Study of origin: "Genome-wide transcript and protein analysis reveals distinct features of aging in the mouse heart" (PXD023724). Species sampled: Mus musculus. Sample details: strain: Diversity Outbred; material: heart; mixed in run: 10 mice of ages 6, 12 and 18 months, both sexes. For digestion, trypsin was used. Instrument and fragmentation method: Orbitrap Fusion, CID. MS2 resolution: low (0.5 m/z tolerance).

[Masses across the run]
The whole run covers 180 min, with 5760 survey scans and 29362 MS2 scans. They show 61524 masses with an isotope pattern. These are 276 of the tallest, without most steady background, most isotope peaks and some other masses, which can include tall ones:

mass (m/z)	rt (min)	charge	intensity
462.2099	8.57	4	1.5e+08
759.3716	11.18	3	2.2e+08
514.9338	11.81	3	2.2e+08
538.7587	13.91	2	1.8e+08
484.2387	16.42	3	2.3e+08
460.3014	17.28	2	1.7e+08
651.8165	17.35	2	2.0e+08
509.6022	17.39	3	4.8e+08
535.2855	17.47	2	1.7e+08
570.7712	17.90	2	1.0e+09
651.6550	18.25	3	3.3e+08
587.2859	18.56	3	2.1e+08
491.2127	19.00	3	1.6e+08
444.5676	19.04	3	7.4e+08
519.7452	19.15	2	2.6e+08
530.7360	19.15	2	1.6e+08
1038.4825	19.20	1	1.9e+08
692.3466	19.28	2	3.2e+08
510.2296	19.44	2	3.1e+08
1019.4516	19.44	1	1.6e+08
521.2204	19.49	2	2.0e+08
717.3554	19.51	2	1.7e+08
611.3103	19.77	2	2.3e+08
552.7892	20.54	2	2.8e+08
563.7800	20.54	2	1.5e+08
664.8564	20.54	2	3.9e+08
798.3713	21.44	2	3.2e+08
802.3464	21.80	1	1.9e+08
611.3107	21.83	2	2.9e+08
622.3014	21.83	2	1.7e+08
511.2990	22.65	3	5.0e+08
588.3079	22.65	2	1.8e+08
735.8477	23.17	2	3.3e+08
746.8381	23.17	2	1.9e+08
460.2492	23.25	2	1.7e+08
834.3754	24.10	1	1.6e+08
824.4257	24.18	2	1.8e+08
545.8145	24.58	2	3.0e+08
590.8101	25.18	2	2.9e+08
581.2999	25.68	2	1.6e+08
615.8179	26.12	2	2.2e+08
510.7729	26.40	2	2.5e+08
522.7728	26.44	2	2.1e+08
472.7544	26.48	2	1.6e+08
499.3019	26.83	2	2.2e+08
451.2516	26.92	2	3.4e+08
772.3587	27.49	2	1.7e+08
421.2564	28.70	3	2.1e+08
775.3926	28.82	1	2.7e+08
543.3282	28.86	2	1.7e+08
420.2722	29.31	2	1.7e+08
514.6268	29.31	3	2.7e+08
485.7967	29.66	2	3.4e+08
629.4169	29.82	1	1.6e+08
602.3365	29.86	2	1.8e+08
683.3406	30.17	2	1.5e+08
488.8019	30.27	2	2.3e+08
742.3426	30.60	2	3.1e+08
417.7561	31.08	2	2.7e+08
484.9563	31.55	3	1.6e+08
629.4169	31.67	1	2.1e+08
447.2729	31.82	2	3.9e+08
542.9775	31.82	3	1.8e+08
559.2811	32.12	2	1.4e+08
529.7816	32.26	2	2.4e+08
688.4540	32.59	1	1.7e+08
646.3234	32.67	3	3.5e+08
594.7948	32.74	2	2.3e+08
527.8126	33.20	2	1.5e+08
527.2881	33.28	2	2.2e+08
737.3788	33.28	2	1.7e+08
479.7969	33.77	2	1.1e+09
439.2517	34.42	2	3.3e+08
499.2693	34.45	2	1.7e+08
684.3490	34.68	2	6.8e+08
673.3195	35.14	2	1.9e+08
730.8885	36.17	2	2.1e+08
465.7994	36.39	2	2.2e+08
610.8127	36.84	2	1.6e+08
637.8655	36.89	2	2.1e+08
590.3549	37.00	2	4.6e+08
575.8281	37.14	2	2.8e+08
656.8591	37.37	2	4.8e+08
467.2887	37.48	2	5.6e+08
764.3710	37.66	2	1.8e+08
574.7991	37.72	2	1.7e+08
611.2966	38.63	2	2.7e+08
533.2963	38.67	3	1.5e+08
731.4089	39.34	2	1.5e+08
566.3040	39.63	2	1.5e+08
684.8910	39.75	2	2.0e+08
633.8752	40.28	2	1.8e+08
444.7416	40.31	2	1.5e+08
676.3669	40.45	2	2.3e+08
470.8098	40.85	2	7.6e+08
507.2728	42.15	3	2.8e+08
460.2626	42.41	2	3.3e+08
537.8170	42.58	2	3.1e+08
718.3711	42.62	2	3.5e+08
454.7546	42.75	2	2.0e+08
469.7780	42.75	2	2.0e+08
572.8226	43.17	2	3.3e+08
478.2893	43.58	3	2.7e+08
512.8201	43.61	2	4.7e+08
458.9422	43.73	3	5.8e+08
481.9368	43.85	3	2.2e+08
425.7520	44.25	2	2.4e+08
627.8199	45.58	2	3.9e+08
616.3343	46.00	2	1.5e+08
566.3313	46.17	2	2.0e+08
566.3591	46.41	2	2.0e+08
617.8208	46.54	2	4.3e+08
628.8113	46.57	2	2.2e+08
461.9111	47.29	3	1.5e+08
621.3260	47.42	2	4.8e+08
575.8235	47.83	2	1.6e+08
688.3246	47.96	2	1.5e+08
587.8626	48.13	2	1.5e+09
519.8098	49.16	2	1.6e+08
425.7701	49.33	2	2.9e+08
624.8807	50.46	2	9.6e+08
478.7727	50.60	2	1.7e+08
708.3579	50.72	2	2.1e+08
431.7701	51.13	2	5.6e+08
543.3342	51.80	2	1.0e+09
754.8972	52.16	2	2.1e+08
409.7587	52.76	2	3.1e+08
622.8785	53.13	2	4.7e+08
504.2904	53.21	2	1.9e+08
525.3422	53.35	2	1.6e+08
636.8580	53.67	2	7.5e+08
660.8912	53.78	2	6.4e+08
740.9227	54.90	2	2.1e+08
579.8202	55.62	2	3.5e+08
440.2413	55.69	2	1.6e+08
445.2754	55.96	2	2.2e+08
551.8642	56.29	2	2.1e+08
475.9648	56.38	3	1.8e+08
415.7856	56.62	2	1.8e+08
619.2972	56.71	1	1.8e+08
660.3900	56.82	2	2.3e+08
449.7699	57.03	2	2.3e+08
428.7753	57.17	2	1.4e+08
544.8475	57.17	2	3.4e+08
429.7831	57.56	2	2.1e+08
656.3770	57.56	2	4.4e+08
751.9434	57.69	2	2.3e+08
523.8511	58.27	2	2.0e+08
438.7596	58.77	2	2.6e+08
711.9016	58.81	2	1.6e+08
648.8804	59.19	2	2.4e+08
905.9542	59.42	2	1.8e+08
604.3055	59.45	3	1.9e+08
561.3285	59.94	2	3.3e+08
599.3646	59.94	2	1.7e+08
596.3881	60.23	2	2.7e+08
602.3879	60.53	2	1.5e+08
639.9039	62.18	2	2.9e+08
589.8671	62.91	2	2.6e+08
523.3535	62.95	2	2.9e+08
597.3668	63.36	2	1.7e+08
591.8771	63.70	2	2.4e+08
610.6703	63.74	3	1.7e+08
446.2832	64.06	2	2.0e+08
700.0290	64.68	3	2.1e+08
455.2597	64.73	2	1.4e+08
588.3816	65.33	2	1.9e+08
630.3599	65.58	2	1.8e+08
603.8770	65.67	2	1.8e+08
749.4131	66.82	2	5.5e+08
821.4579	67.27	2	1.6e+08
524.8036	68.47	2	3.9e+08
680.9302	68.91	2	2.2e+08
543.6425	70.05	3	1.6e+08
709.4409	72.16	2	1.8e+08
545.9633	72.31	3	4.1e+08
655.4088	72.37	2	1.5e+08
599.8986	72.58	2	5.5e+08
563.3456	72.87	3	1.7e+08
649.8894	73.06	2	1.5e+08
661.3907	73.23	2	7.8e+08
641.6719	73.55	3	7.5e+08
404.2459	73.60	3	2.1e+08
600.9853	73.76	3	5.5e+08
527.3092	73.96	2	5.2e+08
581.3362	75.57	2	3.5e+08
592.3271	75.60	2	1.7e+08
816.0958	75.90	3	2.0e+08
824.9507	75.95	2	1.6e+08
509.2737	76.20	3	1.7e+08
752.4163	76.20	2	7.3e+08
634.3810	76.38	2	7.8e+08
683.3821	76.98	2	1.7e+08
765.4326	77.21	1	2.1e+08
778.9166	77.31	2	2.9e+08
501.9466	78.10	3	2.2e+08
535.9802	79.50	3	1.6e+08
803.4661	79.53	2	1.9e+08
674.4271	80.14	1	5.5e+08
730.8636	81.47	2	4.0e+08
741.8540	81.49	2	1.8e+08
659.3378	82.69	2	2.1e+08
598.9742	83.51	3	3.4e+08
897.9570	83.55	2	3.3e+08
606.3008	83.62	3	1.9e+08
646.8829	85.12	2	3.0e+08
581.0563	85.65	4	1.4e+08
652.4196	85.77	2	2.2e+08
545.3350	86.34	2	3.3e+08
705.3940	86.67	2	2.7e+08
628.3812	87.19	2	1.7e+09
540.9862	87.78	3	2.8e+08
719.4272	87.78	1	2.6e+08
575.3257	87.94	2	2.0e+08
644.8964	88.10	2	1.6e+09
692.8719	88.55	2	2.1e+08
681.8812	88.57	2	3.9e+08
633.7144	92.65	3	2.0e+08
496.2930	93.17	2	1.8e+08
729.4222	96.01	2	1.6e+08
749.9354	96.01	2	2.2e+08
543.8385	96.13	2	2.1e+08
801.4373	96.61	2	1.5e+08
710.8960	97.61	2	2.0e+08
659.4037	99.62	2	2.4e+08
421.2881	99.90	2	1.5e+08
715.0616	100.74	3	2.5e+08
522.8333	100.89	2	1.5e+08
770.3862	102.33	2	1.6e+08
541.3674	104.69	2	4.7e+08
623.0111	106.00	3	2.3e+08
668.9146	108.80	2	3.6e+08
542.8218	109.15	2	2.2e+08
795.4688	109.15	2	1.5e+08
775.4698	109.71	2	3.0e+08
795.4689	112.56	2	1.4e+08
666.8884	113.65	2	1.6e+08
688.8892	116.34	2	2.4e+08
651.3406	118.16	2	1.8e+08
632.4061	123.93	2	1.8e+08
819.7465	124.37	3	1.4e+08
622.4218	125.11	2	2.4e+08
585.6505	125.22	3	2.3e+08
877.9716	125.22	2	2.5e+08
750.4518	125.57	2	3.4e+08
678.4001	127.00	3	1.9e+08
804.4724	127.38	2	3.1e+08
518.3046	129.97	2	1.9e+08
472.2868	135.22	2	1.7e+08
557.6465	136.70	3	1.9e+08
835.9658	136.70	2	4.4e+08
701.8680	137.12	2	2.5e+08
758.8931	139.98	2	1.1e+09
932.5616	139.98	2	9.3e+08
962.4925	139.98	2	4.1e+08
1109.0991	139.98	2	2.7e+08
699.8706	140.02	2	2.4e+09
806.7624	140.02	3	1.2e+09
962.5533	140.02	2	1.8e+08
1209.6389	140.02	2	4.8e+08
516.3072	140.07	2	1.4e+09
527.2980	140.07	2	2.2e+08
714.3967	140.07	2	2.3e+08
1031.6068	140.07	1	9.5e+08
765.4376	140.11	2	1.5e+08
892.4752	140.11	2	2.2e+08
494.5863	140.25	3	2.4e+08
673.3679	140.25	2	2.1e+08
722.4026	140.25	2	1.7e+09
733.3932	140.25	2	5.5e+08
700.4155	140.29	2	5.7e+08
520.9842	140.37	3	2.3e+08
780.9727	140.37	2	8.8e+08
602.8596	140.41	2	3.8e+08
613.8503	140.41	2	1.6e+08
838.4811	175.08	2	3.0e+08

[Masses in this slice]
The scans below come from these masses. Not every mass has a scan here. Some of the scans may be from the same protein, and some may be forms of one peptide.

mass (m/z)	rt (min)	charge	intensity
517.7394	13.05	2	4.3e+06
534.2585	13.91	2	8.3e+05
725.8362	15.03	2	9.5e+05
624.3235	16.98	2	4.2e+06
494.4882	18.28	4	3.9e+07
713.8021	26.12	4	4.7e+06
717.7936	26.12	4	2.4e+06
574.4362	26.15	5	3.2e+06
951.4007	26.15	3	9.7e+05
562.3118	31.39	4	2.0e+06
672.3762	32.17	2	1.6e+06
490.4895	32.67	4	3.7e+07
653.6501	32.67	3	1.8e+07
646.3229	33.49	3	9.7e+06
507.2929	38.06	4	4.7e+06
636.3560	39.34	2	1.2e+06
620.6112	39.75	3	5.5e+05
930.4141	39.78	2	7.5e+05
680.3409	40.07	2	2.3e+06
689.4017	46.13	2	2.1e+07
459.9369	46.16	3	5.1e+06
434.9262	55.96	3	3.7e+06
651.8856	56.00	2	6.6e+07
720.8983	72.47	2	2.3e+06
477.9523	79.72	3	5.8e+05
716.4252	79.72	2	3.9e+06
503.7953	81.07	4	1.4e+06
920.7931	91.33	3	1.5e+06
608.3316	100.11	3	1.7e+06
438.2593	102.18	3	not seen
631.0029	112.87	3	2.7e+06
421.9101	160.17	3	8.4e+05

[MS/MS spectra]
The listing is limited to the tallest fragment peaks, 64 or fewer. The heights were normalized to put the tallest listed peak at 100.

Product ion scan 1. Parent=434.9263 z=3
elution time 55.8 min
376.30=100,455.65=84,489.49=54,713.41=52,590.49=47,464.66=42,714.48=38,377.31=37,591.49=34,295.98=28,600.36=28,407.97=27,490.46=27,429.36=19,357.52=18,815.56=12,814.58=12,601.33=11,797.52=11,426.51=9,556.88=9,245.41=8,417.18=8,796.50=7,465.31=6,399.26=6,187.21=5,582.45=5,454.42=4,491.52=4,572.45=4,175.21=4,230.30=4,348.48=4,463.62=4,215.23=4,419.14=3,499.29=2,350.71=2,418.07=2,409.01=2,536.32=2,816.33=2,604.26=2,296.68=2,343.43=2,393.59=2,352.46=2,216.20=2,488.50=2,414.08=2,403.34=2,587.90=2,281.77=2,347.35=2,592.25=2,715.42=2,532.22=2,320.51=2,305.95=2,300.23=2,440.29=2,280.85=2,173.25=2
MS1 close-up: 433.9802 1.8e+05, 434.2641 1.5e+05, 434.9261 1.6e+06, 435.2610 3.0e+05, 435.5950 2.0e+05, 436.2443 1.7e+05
Leading candidate: [+229.1629]-EETPGALK[+229.1629]
Assignment confidence: 90%
Fragment assignments:
376.30 y1
377.31 y1 isotope
407.97 b6^2
464.66 b7^2
489.49 y2
797.52 y6-H2O
814.58 b6
815.56 y6

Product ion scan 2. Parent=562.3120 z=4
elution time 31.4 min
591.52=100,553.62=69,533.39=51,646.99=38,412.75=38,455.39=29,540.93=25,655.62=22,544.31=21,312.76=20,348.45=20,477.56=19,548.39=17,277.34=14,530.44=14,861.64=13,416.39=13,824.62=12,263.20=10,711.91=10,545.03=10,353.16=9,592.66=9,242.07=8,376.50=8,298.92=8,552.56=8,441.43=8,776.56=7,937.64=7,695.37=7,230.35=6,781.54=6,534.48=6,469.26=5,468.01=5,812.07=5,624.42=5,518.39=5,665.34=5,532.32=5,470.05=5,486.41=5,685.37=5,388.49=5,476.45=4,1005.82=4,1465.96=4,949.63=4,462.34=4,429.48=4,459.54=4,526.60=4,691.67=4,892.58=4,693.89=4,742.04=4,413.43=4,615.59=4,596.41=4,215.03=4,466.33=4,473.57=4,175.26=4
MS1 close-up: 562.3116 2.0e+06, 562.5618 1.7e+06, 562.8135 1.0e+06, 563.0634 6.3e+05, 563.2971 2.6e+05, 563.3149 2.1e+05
Leading candidate: [+229.1629]-GQ[+0.9840]HAAEIQPLAQSHATK[+229.1629]
Assignment confidence: 95%
Fragment assignments:
277.34 b3^2
312.76 b4^2
348.45 b5^2
376.50 y1
388.49 a2
412.75 b6^2
416.39 b2
459.54 y2-H2O
477.56 y2
530.44 y3-H2O
533.39 b8^2
548.39 y3
553.62 b3
591.52 y9^2
624.42 b4
655.62 y10^2
711.91 y11^2
776.56 y12^2
781.54 b13^2
812.07 y13^2
824.62 b6
937.64 b7

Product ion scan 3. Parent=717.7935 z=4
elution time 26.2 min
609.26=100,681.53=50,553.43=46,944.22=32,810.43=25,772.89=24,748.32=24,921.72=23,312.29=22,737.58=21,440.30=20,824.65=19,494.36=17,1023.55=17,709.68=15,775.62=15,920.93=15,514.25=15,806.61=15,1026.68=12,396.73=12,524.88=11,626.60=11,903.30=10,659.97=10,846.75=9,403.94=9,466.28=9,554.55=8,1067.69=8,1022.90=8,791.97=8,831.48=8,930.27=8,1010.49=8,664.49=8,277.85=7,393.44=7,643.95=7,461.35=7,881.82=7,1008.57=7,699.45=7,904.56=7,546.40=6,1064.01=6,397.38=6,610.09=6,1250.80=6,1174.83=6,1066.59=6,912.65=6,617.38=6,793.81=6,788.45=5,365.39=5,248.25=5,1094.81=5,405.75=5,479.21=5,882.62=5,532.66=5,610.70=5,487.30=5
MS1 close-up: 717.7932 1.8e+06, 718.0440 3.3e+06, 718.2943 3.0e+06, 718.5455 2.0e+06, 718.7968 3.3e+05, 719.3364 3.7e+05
Leading candidate: [+229.1629]-YTDQSGEEEEDYESEEQLQHR and a calcium ion in place of two protons (+37.947 Da), position not fixed by the fragments
Assignment confidence: 90%
Fragment assignments:
312.29 y2
365.39 a1
393.44 b1
440.30 y3
466.28 a2
494.36 b2
553.43 y4
554.55 y4 isotope
609.26 b3
610.09 b3 isotope
659.97 y10^2
664.49 y5-NH3
681.53 y5
699.45 b10^2
737.58 b4
791.97 y12-H2O^2
806.61 b5-H2O
810.43 y6
824.65 b5
920.93 y14-H2O^2
930.27 y14^2
1008.57 y8-H2O
1010.49 b7
1022.90 y16^2
1026.68 y8
1066.59 y17^2

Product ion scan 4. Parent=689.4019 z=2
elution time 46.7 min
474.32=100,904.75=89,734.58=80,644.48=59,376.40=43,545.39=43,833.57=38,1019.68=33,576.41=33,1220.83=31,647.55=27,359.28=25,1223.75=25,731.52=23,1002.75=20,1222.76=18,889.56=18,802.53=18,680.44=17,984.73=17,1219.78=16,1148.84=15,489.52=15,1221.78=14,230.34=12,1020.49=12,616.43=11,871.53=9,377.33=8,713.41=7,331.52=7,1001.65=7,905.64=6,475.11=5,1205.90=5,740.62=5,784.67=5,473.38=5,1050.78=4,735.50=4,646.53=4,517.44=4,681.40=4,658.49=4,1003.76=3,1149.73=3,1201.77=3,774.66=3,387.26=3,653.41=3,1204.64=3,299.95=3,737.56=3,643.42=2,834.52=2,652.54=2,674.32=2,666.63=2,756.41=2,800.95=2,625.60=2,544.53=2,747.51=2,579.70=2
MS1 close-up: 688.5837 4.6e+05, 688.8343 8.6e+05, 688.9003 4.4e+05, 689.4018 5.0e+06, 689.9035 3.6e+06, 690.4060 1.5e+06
Leading candidate: [+229.1629]-EDAVSASLK[+229.1629]
Assignment confidence: 99%
Fragment assignments:
359.28 b1
376.40 y1
377.33 y1 isotope
474.32 b2
489.52 y2
517.44 a3
545.39 b3
576.41 y3
616.43 a4
644.48 b4
647.55 y4
680.44 p-H2O^2
713.41 b5-H2O
731.52 b5
734.58 y5
735.50 y5 isotope
802.53 b6
833.57 y6
834.52 y6 isotope
871.53 b7-H2O
889.56 b7
904.75 y7
905.64 y7 isotope
984.73 b8-H2O
1001.65 y8-H2O
1002.75 b8 or y8-NH3
1019.68 y8
1020.49 y8 isotope

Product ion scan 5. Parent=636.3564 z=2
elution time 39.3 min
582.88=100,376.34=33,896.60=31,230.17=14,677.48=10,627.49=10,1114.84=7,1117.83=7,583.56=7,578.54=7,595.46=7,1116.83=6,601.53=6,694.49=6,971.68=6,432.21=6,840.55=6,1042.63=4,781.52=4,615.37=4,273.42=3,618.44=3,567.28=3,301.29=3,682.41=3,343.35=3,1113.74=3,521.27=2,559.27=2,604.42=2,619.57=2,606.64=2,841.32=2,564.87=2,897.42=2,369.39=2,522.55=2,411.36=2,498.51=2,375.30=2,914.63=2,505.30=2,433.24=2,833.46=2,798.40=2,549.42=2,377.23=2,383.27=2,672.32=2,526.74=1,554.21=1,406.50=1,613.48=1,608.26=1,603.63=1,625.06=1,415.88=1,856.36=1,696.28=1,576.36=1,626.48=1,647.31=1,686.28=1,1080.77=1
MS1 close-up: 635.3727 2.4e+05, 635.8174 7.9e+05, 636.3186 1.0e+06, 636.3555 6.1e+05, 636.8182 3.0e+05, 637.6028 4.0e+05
Leading candidate: [+229.1629]-AMYVSDK[+229.1629]
Assignment confidence: 99%
Fragment assignments:
273.42 a1
301.29 b1
376.34 y1
377.23 y1 isotope
432.21 b2
433.24 b2 isotope
578.54 y3
595.46 b3
627.49 p-H2O^2
677.48 y4
694.49 b4
781.52 b5
840.55 y5
896.60 b6
897.42 b6 isotope
971.68 y6

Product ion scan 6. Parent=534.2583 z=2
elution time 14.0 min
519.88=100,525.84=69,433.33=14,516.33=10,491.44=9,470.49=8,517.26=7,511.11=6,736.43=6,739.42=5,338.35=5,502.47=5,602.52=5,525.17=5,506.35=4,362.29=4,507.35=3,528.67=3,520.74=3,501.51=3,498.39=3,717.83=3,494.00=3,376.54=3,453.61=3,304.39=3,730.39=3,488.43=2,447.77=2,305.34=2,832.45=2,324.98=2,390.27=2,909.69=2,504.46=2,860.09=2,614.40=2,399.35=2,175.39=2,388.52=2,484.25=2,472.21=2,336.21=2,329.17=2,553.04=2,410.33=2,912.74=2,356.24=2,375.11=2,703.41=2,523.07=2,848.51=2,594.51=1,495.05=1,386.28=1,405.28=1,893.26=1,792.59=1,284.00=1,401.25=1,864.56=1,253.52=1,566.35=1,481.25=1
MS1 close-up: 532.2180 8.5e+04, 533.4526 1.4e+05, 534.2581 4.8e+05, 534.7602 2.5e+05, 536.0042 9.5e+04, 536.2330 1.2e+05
Leading candidate: no reliable match

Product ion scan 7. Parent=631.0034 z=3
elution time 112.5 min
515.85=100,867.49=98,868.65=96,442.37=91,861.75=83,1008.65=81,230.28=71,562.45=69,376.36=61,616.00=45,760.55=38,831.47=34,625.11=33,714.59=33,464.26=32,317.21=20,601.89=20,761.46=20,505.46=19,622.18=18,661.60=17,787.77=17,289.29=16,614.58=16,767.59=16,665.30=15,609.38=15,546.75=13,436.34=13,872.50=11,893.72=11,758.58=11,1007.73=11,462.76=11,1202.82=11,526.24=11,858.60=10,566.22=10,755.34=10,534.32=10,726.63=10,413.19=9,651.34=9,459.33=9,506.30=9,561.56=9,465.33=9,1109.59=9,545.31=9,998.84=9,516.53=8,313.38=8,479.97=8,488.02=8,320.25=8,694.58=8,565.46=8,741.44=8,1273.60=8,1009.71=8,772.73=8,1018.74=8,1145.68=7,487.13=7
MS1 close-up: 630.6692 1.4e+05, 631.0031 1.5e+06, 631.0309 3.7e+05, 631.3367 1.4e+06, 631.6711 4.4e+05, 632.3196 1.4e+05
Leading candidate: [+229.1629]-SFPQGFDTVVGEK[+229.1629], carrying a sodium ion in place of a proton (+21.982 Da) at an undetermined site
Assignment confidence: 90%
Fragment assignments:
289.29 a1
317.21 b1
376.36 y1
436.34 a2
464.26 b2
465.33 b2 isotope
505.46 y2
515.85 b7^2
545.31 y3-NH3
561.56 b3
562.45 y3
566.22 b8^2
601.89 y9^2
616.00 b9^2
625.11 p-H2O^3
661.60 y4
714.59 y11^2
758.58 b12^2
760.55 y5
761.46 y5 isotope
861.75 y6
893.72 b6
1145.68 y8
1202.82 y9

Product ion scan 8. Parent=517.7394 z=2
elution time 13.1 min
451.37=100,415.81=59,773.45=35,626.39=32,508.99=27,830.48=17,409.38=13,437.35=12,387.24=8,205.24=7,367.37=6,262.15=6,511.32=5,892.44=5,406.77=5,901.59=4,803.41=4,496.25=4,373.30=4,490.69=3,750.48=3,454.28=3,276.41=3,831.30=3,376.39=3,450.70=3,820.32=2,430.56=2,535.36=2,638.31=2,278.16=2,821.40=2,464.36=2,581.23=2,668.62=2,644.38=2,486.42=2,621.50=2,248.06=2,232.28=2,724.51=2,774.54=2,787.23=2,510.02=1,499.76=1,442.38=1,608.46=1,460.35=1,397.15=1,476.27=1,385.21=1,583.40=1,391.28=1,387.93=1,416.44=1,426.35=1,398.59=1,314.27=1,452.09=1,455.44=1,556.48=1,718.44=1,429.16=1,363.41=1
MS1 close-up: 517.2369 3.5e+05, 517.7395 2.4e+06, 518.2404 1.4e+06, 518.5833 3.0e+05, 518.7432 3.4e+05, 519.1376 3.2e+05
Leading candidate: [+229.1629]-HSGDFGAD
Assignment confidence: 99%
Fragment assignments:
205.24 y2
262.15 y3
367.37 b1
409.38 y4
415.81 b6^2
437.35 b2-NH3
451.37 b7^2
454.28 b2
455.44 b2 isotope
508.99 p-H2O^2
511.32 b3
581.23 y6
626.39 b4
773.45 b5
774.54 b5 isotope
830.48 b6
831.30 b6 isotope
901.59 b7

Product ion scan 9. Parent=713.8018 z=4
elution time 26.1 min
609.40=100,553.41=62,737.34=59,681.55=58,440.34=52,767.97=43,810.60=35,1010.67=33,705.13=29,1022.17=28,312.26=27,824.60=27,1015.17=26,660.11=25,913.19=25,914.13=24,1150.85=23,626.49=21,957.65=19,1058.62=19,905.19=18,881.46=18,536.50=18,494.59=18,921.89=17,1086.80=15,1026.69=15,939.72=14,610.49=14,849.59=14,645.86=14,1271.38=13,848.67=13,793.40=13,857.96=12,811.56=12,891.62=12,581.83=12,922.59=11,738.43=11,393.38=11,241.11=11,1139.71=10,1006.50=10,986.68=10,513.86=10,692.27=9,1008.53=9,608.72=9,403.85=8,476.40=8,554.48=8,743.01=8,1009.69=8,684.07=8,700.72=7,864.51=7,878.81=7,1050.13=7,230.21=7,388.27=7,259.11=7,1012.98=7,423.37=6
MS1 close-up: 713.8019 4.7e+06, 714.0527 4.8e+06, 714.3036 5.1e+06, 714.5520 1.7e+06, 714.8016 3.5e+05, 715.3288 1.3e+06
Against scan 3, this peptide measures about 15.97 Da lighter. Recurring here: scan 3's b7, y2, y3, y4, y5, y6, y8 and y10^2. Shifted by that mass, divided by the ion's charge: scan 3's y14^2 to 921.89, y16^2 to 1015.17, y17^2 to 1058.62.
Leading candidate: [+229.1629]-YTDQSGEEEEDYESEEQLQHR plus a sodium ion in place of a proton (+21.982 Da), site not determined
Assignment confidence: 90%
Fragment assignments:
312.26 y2
393.38 b1
423.37 y3-NH3
440.34 y3
476.40 b2-H2O
513.86 y8^2
553.41 y4
554.48 y4 isotope
609.40 b3
610.49 b3 isotope
660.11 y10^2
681.55 y5
737.34 b4
738.43 b4 isotope
767.97 b11^2
793.40 y6-NH3
810.60 y6
811.56 y6 isotope
824.60 b5
849.59 b12^2
864.51 b6-NH3
881.46 b6
905.19 b13-H2O^2
921.89 y14^2
939.72 y7
957.65 b14^2
986.68 y15^2
1008.53 y8-H2O
1010.67 b7
1012.98 b15-H2O^2
1015.17 y16^2
1022.17 b15^2
1026.69 y8
1058.62 y17^2
1086.80 b16^2
1139.71 b8
1150.85 b17^2
1271.38 b19^2

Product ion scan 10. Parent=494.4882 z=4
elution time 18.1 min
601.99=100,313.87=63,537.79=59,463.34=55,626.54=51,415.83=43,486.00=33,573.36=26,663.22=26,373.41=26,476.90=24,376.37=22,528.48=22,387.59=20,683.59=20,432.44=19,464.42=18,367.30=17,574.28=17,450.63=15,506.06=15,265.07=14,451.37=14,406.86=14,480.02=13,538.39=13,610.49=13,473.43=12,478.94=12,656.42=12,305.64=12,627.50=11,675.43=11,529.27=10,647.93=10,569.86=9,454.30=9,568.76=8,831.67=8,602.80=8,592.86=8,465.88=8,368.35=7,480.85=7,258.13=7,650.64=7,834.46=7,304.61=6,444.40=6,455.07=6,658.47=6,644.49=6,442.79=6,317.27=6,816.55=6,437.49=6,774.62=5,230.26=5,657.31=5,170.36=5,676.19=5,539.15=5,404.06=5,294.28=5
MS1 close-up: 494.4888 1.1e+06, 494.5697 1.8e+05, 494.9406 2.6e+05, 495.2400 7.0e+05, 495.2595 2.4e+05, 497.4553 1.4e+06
Leading candidate: no confident match

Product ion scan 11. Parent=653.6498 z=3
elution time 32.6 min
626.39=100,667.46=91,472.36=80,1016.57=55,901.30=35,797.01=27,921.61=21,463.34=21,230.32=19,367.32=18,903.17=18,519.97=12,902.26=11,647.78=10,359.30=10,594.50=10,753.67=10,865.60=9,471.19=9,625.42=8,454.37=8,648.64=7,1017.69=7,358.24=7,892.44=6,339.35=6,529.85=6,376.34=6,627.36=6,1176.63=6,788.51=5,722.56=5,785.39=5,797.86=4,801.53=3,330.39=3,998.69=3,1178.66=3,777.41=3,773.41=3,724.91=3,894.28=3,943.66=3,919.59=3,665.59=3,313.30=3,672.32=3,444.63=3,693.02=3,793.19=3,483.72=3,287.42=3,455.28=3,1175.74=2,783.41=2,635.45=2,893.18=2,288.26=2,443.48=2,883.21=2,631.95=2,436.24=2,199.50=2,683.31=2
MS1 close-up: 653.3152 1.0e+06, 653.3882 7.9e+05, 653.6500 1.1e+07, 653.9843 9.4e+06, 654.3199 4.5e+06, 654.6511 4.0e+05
Against scan 8, this peptide measures about 924.46 Da heavier. The peaks in common include that scan's b1, b2, b4 and b5.
Leading candidate: [+229.1629]-HSGDFGADAQGAMSK[+229.1629] and a sodium ion in place of a proton (+21.982 Da), position not fixed by the fragments
Assignment confidence: 90%
Fragment assignments:
339.35 a1
359.30 y1-NH3
367.32 b1
376.34 y1
454.37 b2
455.28 b2 isotope
463.34 y2
519.97 b8^2
529.85 y8^2
594.50 y3
626.39 b4
627.36 b4 isotope
665.59 y4
667.46 y11^2
683.31 b12^2
722.56 y5
724.91 y12^2
753.67 y13^2
773.41 b5
797.01 y14^2
921.61 y7

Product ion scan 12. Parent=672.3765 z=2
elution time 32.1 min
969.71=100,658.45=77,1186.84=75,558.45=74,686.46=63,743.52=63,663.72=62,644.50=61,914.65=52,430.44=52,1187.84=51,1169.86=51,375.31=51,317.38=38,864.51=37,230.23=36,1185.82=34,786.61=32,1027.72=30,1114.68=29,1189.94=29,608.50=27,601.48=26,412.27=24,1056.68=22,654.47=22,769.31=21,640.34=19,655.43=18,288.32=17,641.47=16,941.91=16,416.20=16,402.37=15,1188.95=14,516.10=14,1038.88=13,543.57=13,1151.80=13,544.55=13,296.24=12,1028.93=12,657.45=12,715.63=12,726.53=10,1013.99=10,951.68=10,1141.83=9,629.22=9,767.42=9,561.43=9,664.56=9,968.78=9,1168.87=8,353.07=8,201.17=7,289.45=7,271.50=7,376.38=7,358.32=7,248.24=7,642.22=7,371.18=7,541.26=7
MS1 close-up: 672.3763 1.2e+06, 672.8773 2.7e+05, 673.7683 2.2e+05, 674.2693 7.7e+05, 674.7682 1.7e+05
Leading candidate: [+229.1629]-SLQQGPESLR
Assignment confidence: 99%
Fragment assignments:
288.32 y2
317.38 b1
358.32 y3-NH3
375.31 y3
376.38 y3 isotope
402.37 a2
430.44 b2
558.45 b3
601.48 y5
658.45 y6
663.72 p-H2O^2
686.46 b4
726.53 b5-NH3
743.52 b5
786.61 y7
914.65 y8
951.68 b7-H2O
969.71 b7
1027.72 y9
1056.68 b8
1141.83 a9
1151.80 b9-H2O
1169.86 b9

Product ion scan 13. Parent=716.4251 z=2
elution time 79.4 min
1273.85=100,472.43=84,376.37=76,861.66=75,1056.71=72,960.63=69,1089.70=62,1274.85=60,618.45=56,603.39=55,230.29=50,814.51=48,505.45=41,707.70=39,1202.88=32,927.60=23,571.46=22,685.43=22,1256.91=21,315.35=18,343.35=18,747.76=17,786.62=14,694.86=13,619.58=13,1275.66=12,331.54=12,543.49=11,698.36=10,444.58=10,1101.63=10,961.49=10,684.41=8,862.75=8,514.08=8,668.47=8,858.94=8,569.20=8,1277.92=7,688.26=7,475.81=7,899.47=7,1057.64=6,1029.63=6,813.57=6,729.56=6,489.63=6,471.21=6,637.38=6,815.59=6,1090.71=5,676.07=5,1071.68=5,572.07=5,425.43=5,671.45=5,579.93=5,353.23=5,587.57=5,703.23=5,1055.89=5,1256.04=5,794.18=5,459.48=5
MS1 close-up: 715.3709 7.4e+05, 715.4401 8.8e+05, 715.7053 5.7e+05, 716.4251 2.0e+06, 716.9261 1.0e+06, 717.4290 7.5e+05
Leading candidate: [+229.1629]-LEVNELEK[+229.1629]
Assignment confidence: 99%
Fragment assignments:
315.35 a1
343.35 b1
376.37 y1
472.43 b2
505.45 y2
543.49 a3
571.46 b3
618.45 y3
619.58 y3 isotope
668.47 b4-NH3
685.43 b4
707.70 p-H2O^2
729.56 y4-H2O
786.62 a5
814.51 b5
815.59 b5 isotope
861.66 y5
862.75 y5 isotope
927.60 b6
960.63 y6
961.49 y6 isotope
1056.71 b7
1057.64 b7 isotope
1071.68 y7-H2O
1089.70 y7
1090.71 y7 isotope

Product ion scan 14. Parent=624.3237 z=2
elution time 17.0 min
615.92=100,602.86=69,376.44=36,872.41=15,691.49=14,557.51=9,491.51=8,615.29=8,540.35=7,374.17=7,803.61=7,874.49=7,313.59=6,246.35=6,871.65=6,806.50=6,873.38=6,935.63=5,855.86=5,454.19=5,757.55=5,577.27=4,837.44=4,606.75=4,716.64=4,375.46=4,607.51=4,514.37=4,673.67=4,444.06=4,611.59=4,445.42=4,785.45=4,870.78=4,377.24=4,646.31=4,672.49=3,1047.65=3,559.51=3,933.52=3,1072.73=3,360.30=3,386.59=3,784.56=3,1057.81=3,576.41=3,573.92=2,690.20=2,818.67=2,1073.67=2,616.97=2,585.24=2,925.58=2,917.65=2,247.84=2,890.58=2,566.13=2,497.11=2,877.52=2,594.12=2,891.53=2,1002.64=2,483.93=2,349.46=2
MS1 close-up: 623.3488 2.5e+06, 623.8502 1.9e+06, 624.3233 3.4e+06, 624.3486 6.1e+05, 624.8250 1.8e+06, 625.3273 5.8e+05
Leading candidate: no peptide assigned

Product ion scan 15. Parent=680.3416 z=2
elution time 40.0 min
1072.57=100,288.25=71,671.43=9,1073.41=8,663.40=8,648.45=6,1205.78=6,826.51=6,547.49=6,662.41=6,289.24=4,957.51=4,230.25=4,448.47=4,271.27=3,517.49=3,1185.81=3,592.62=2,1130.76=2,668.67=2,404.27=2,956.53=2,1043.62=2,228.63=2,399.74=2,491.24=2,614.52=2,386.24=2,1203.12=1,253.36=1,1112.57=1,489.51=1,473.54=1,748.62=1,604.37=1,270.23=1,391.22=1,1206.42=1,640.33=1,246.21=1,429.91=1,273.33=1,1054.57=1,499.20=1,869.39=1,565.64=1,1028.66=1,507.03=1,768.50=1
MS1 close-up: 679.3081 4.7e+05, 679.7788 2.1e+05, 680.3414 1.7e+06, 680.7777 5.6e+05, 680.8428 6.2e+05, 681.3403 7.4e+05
Leading candidate: [+229.1629]-SSSTAYMDLR
Assignment confidence: 99%
Fragment assignments:
271.27 y2-NH3
288.25 y2
663.40 b5
671.43 p-H2O^2
826.51 b6
957.51 b7
1072.57 b8
1073.41 b8 isotope
1185.81 b9

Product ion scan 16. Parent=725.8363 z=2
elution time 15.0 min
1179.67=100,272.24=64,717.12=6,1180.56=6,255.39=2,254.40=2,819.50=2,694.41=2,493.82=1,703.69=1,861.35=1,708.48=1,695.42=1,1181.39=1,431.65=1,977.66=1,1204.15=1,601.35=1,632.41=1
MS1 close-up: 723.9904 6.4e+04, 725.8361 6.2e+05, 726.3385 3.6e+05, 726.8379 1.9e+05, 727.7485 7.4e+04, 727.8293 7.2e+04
Leading candidate: [+229.1629]-EEIEC[+57.0215]SSDPR
Assignment confidence: 90%
Fragment assignments:
255.39 y2-NH3
272.24 y2
717.12 p-H2O^2
1179.67 b8
1180.56 b8 isotope

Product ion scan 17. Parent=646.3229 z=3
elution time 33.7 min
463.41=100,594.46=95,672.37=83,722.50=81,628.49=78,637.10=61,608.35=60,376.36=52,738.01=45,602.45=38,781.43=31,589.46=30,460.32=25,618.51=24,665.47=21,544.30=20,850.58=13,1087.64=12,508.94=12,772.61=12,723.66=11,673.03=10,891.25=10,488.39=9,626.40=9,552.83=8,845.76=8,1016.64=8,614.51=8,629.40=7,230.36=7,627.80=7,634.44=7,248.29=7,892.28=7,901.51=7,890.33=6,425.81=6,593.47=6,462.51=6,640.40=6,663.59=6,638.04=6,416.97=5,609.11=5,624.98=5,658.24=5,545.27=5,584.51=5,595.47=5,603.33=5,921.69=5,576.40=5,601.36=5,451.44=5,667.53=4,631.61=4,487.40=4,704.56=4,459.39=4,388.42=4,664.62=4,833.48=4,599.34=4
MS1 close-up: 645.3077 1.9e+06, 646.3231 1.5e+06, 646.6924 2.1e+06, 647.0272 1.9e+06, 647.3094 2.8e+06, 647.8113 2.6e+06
Against scan 11, the neutral mass is about 21.98 Da lighter. The peaks in common include scan 11's b4, y1, y2, y3, y4, y5 and y7. Moved by the same mass, divided by the ion's charge: that scan's b8^2 to 508.94, b12^2 to 672.37.
Leading candidate: [+229.1629]-HSGDFGADAQGAMSK[+229.1629]
Assignment confidence: 99%
Fragment assignments:
376.36 y1
425.81 y6^2
451.44 b7^2
463.41 y2
508.94 b8^2
544.30 b9^2
576.40 y3-H2O
594.46 y3
595.47 y3 isotope
608.35 b10^2 or b4-H2O
626.40 b4
637.10 b11^2
665.47 y4
672.37 b12^2
704.56 y5-H2O
722.50 y5
723.66 y5 isotope
738.01 b13^2
772.61 b14-H2O^2
781.43 b14^2
833.48 y6-NH3
850.58 y6
901.51 b7
921.69 y7
1016.64 b8
1087.64 b9

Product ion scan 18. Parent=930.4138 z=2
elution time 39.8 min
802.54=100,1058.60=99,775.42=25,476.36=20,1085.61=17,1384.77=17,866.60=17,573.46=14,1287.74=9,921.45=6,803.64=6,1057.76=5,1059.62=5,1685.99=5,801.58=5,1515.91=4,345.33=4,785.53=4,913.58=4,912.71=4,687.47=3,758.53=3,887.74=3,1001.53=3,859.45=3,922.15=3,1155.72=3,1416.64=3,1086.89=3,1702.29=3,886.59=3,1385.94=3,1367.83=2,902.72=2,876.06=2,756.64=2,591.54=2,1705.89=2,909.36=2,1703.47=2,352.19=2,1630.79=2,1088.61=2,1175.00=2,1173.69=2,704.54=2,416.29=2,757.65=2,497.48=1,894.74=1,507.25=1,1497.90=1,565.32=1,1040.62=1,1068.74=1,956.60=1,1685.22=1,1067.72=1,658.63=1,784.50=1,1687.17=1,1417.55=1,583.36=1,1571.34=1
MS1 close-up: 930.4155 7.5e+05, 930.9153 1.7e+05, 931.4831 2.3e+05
Leading candidate: [+229.1629]-DVENDGPEPSDWDR
Assignment confidence: 99%
Fragment assignments:
345.33 b1
476.36 y3
573.46 b3
591.54 y4
687.47 b4
775.42 y6
784.50 b5-H2O
785.53 b5-NH3
802.54 b5
803.64 b5 isotope
859.45 b6
886.59 y7-H2O
921.45 p-H2O^2
956.60 b7
1001.53 y8
1040.62 y9-H2O
1058.60 y9
1059.62 y9 isotope
1085.61 b8
1155.72 y10-H2O
1287.74 y11
1367.83 b11-NH3
1384.77 b11
1385.94 b11 isotope
1416.64 y12
1417.55 y12 isotope
1515.91 y13
1685.99 b13
1687.17 b13 isotope

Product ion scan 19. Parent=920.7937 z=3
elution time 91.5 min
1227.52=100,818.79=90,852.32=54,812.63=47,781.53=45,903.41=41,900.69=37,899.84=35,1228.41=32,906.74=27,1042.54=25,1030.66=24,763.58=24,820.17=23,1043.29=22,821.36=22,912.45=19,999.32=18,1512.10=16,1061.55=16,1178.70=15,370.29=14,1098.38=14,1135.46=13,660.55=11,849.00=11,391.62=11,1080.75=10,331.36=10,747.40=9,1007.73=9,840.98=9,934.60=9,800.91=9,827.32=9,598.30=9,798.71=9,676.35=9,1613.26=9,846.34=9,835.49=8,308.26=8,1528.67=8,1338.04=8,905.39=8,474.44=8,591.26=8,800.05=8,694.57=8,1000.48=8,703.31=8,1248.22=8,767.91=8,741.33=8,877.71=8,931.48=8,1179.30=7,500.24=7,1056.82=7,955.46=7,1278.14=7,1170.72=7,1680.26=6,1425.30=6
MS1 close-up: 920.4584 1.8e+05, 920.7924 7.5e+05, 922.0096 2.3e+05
Leading candidate: unassigned

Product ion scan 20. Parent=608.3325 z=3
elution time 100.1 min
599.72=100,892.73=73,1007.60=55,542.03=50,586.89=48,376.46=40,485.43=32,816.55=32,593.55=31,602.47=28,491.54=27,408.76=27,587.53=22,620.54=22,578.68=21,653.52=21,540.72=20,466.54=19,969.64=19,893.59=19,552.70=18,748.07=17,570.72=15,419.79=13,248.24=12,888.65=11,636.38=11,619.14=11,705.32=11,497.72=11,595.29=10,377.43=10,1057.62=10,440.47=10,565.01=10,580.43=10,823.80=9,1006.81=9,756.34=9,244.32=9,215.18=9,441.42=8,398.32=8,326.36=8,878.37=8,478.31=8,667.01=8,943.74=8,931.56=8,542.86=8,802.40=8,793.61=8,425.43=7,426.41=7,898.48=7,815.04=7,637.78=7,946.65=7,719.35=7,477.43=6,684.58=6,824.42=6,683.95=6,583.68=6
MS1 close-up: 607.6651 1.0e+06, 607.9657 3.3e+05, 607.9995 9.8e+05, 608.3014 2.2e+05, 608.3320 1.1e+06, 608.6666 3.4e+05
Leading candidate: [+229.1629]-FLESSVDPVEDK[+229.1629]
Assignment confidence: 99%
Fragment assignments:
376.46 y1
466.54 y6^2
491.54 y2
593.55 b9-H2O^2
620.54 y3
667.01 b10^2
793.61 b5
816.55 y5
892.73 b6
893.59 b6 isotope
931.56 y6
1007.60 b7

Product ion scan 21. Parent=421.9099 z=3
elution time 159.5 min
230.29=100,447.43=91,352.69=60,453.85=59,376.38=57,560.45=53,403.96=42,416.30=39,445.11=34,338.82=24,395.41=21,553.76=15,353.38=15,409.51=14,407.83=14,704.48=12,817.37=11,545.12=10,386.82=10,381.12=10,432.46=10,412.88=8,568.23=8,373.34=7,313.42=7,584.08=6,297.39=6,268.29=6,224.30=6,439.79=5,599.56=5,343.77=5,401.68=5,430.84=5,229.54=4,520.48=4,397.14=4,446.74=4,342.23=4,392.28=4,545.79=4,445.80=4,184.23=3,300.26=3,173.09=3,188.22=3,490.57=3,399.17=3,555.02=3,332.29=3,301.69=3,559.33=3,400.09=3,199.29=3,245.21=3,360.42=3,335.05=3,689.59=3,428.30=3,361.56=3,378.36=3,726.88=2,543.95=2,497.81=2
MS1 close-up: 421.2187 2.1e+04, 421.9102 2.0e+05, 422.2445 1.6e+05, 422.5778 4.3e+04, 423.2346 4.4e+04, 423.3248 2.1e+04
Leading candidate: [+229.1629]-ESEQ[+0.9840]LAK[+229.1629]
Assignment confidence: 60%
Also possible: [+229.1629]-SEEEALK[+229.1629] (35%)
Different peptides fit this precursor.
Fragment assignments (top candidate):
352.69 b4^2
376.38 y1
409.51 b5^2
416.30 p-H2O^3
428.30 b2-H2O
445.11 b6^2
447.43 y2
560.45 y3
689.59 y4
704.48 b4
817.37 b5

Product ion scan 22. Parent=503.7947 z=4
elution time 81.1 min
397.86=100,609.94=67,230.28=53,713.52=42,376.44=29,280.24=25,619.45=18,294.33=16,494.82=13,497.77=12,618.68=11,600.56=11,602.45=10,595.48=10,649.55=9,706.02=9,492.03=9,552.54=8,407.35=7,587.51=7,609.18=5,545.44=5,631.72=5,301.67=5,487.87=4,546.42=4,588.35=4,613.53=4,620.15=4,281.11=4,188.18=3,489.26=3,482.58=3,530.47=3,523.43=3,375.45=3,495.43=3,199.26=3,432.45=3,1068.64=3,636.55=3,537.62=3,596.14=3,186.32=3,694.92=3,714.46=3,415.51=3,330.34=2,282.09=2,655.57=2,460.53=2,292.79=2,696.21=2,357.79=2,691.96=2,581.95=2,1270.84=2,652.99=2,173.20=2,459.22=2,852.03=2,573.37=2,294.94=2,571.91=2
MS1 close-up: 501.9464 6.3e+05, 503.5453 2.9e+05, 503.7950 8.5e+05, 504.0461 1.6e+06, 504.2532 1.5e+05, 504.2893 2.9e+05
Leading candidate: [+229.1629]-K[+229.1629]PEYLEGLPEK[+229.1629] with a sodium ion in place of a proton (+21.982 Da); the site is not settled
Assignment confidence: 90%
Fragment assignments:
294.33 b1^2
376.44 y1
407.35 b3^2
545.44 b5^2
587.51 b1
600.56 y8^2
602.45 y3
649.55 b7^2
706.02 b8^2
713.52 y10^2

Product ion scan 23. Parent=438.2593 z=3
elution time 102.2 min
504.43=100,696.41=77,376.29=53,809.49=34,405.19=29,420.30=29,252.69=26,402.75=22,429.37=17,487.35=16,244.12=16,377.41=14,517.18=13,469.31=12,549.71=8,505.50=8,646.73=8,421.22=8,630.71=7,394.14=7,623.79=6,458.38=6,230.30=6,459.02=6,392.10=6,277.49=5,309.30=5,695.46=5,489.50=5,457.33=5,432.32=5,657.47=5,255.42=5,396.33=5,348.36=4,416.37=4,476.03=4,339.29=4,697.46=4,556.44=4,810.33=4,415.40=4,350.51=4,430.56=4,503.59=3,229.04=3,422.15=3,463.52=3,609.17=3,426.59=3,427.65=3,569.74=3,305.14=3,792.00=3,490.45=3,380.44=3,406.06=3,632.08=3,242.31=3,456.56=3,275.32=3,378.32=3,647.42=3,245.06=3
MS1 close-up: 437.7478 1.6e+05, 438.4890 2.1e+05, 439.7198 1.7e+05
Leading candidate: [+229.1629]-FGDFIQK[+229.1629]
Assignment confidence: 95%
Fragment assignments:
252.69 y2^2
376.29 y1
377.41 y1 isotope
405.19 b5^2
487.35 y2-NH3
504.43 y2
505.50 y2 isotope
696.41 b4
697.46 b4 isotope
809.49 b5
810.33 b5 isotope

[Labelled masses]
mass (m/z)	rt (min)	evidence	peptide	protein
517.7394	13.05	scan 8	[+229.1629]-HSGDFGAD	Mb
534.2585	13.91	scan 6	unknown	-
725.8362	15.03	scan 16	[+229.1629]-EEIEC[+57.0215]SSDPR	Alpk2
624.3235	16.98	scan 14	unknown	-
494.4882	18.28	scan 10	unknown	-
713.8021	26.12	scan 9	[+229.1629]-YTDQSGEEEEDYESEEQLQHR, carrying a sodium ion in place of a proton (+21.982 Da) at an undetermined site	Coq9
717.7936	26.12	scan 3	[+229.1629]-YTDQSGEEEEDYESEEQLQHR and a calcium ion in place of two protons (+37.947 Da), position not fixed by the fragments	Coq9
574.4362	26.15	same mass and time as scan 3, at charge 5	[+229.1629]-YTDQSGEEEEDYESEEQLQHR and a calcium ion in place of two protons (+37.947 Da), position not fixed by the fragments	Coq9
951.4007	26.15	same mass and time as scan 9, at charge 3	[+229.1629]-YTDQSGEEEEDYESEEQLQHR + a sodium ion in place of a proton (+21.982 Da) (site open)	Coq9
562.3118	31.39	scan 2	[+229.1629]-GQ[+0.9840]HAAEIQPLAQSHATK[+229.1629]	Mb
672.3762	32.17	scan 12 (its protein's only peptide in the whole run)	[+229.1629]-SLQQGPESLR	Triobp (rests on one peptide)
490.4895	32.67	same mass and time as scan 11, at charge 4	[+229.1629]-HSGDFGADAQGAMSK[+229.1629] + a sodium ion in place of a proton (+21.982 Da) (site open)	Mb
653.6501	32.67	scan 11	[+229.1629]-HSGDFGADAQGAMSK[+229.1629], carrying a sodium ion in place of a proton (+21.982 Da) at an undetermined site	Mb
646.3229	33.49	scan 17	[+229.1629]-HSGDFGADAQGAMSK[+229.1629]	Mb
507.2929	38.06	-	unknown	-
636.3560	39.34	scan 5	[+229.1629]-AMYVSDK[+229.1629]	Aldh1l2
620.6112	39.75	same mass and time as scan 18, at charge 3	[+229.1629]-DVENDGPEPSDWDR	Ppp2r3a
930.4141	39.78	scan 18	[+229.1629]-DVENDGPEPSDWDR	Ppp2r3a
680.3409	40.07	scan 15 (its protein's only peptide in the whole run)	[+229.1629]-SSSTAYMDLR	Anti-H5N1 hemagglutinin monoclonal anitbody H5M9 heavy chain (U5LP42) (rests on one peptide)
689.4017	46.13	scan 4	[+229.1629]-EDAVSASLK[+229.1629]	Lum
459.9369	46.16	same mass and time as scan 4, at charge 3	[+229.1629]-EDAVSASLK[+229.1629]	Lum
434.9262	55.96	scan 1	[+229.1629]-EETPGALK[+229.1629]	Rab3gap2
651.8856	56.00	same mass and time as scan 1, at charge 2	[+229.1629]-EETPGALK[+229.1629]	Rab3gap2
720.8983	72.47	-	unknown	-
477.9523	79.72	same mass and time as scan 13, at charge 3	[+229.1629]-LEVNELEK[+229.1629]	Lum
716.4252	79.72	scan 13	[+229.1629]-LEVNELEK[+229.1629]	Lum
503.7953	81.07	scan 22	[+229.1629]-K[+229.1629]PEYLEGLPEK[+229.1629] and a sodium ion in place of a proton (+21.982 Da), position not fixed by the fragments	Gstm2
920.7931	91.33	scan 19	unknown	-
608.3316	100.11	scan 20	[+229.1629]-FLESSVDPVEDK[+229.1629]	Alpk2
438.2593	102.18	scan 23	[+229.1629]-FGDFIQK[+229.1629]	Aldh1l2
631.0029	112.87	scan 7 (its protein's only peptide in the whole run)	[+229.1629]-SFPQGFDTVVGEK[+229.1629] with a sodium ion in place of a proton (+21.982 Da) (unlocalised)	Abcb10 (rests on one peptide)
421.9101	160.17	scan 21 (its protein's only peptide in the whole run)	[+229.1629]-ESEQ[+0.9840]LAK[+229.1629] (uncertain)	Nup153, if the peptide is right (rests on one peptide)

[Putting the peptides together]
- Scans 2, 8, 11 and 17: 3 peptides of Myoglobin (Mb, P04247). These scans cover residues 81-97 and 120-134 of its 154 residues.
- Scans 4 and 13: 2 peptides of Lumican (Lum, P51885). These scans cover residues 173-181 and 281-288 of its 338 residues.
- Scans 5 and 23: 2 peptides of Mitochondrial 10-formyltetrahydrofolate dehydrogenase (Aldh1l2, Q8K009). These scans cover residues 405-411 and 867-873 of its 923 residues.
- Scans 16 and 20: 2 peptides of Alpha-protein kinase 2 (Alpk2, Q91ZB0). These scans cover residues 1152-1161 and 1310-1321 of its 2144 residues.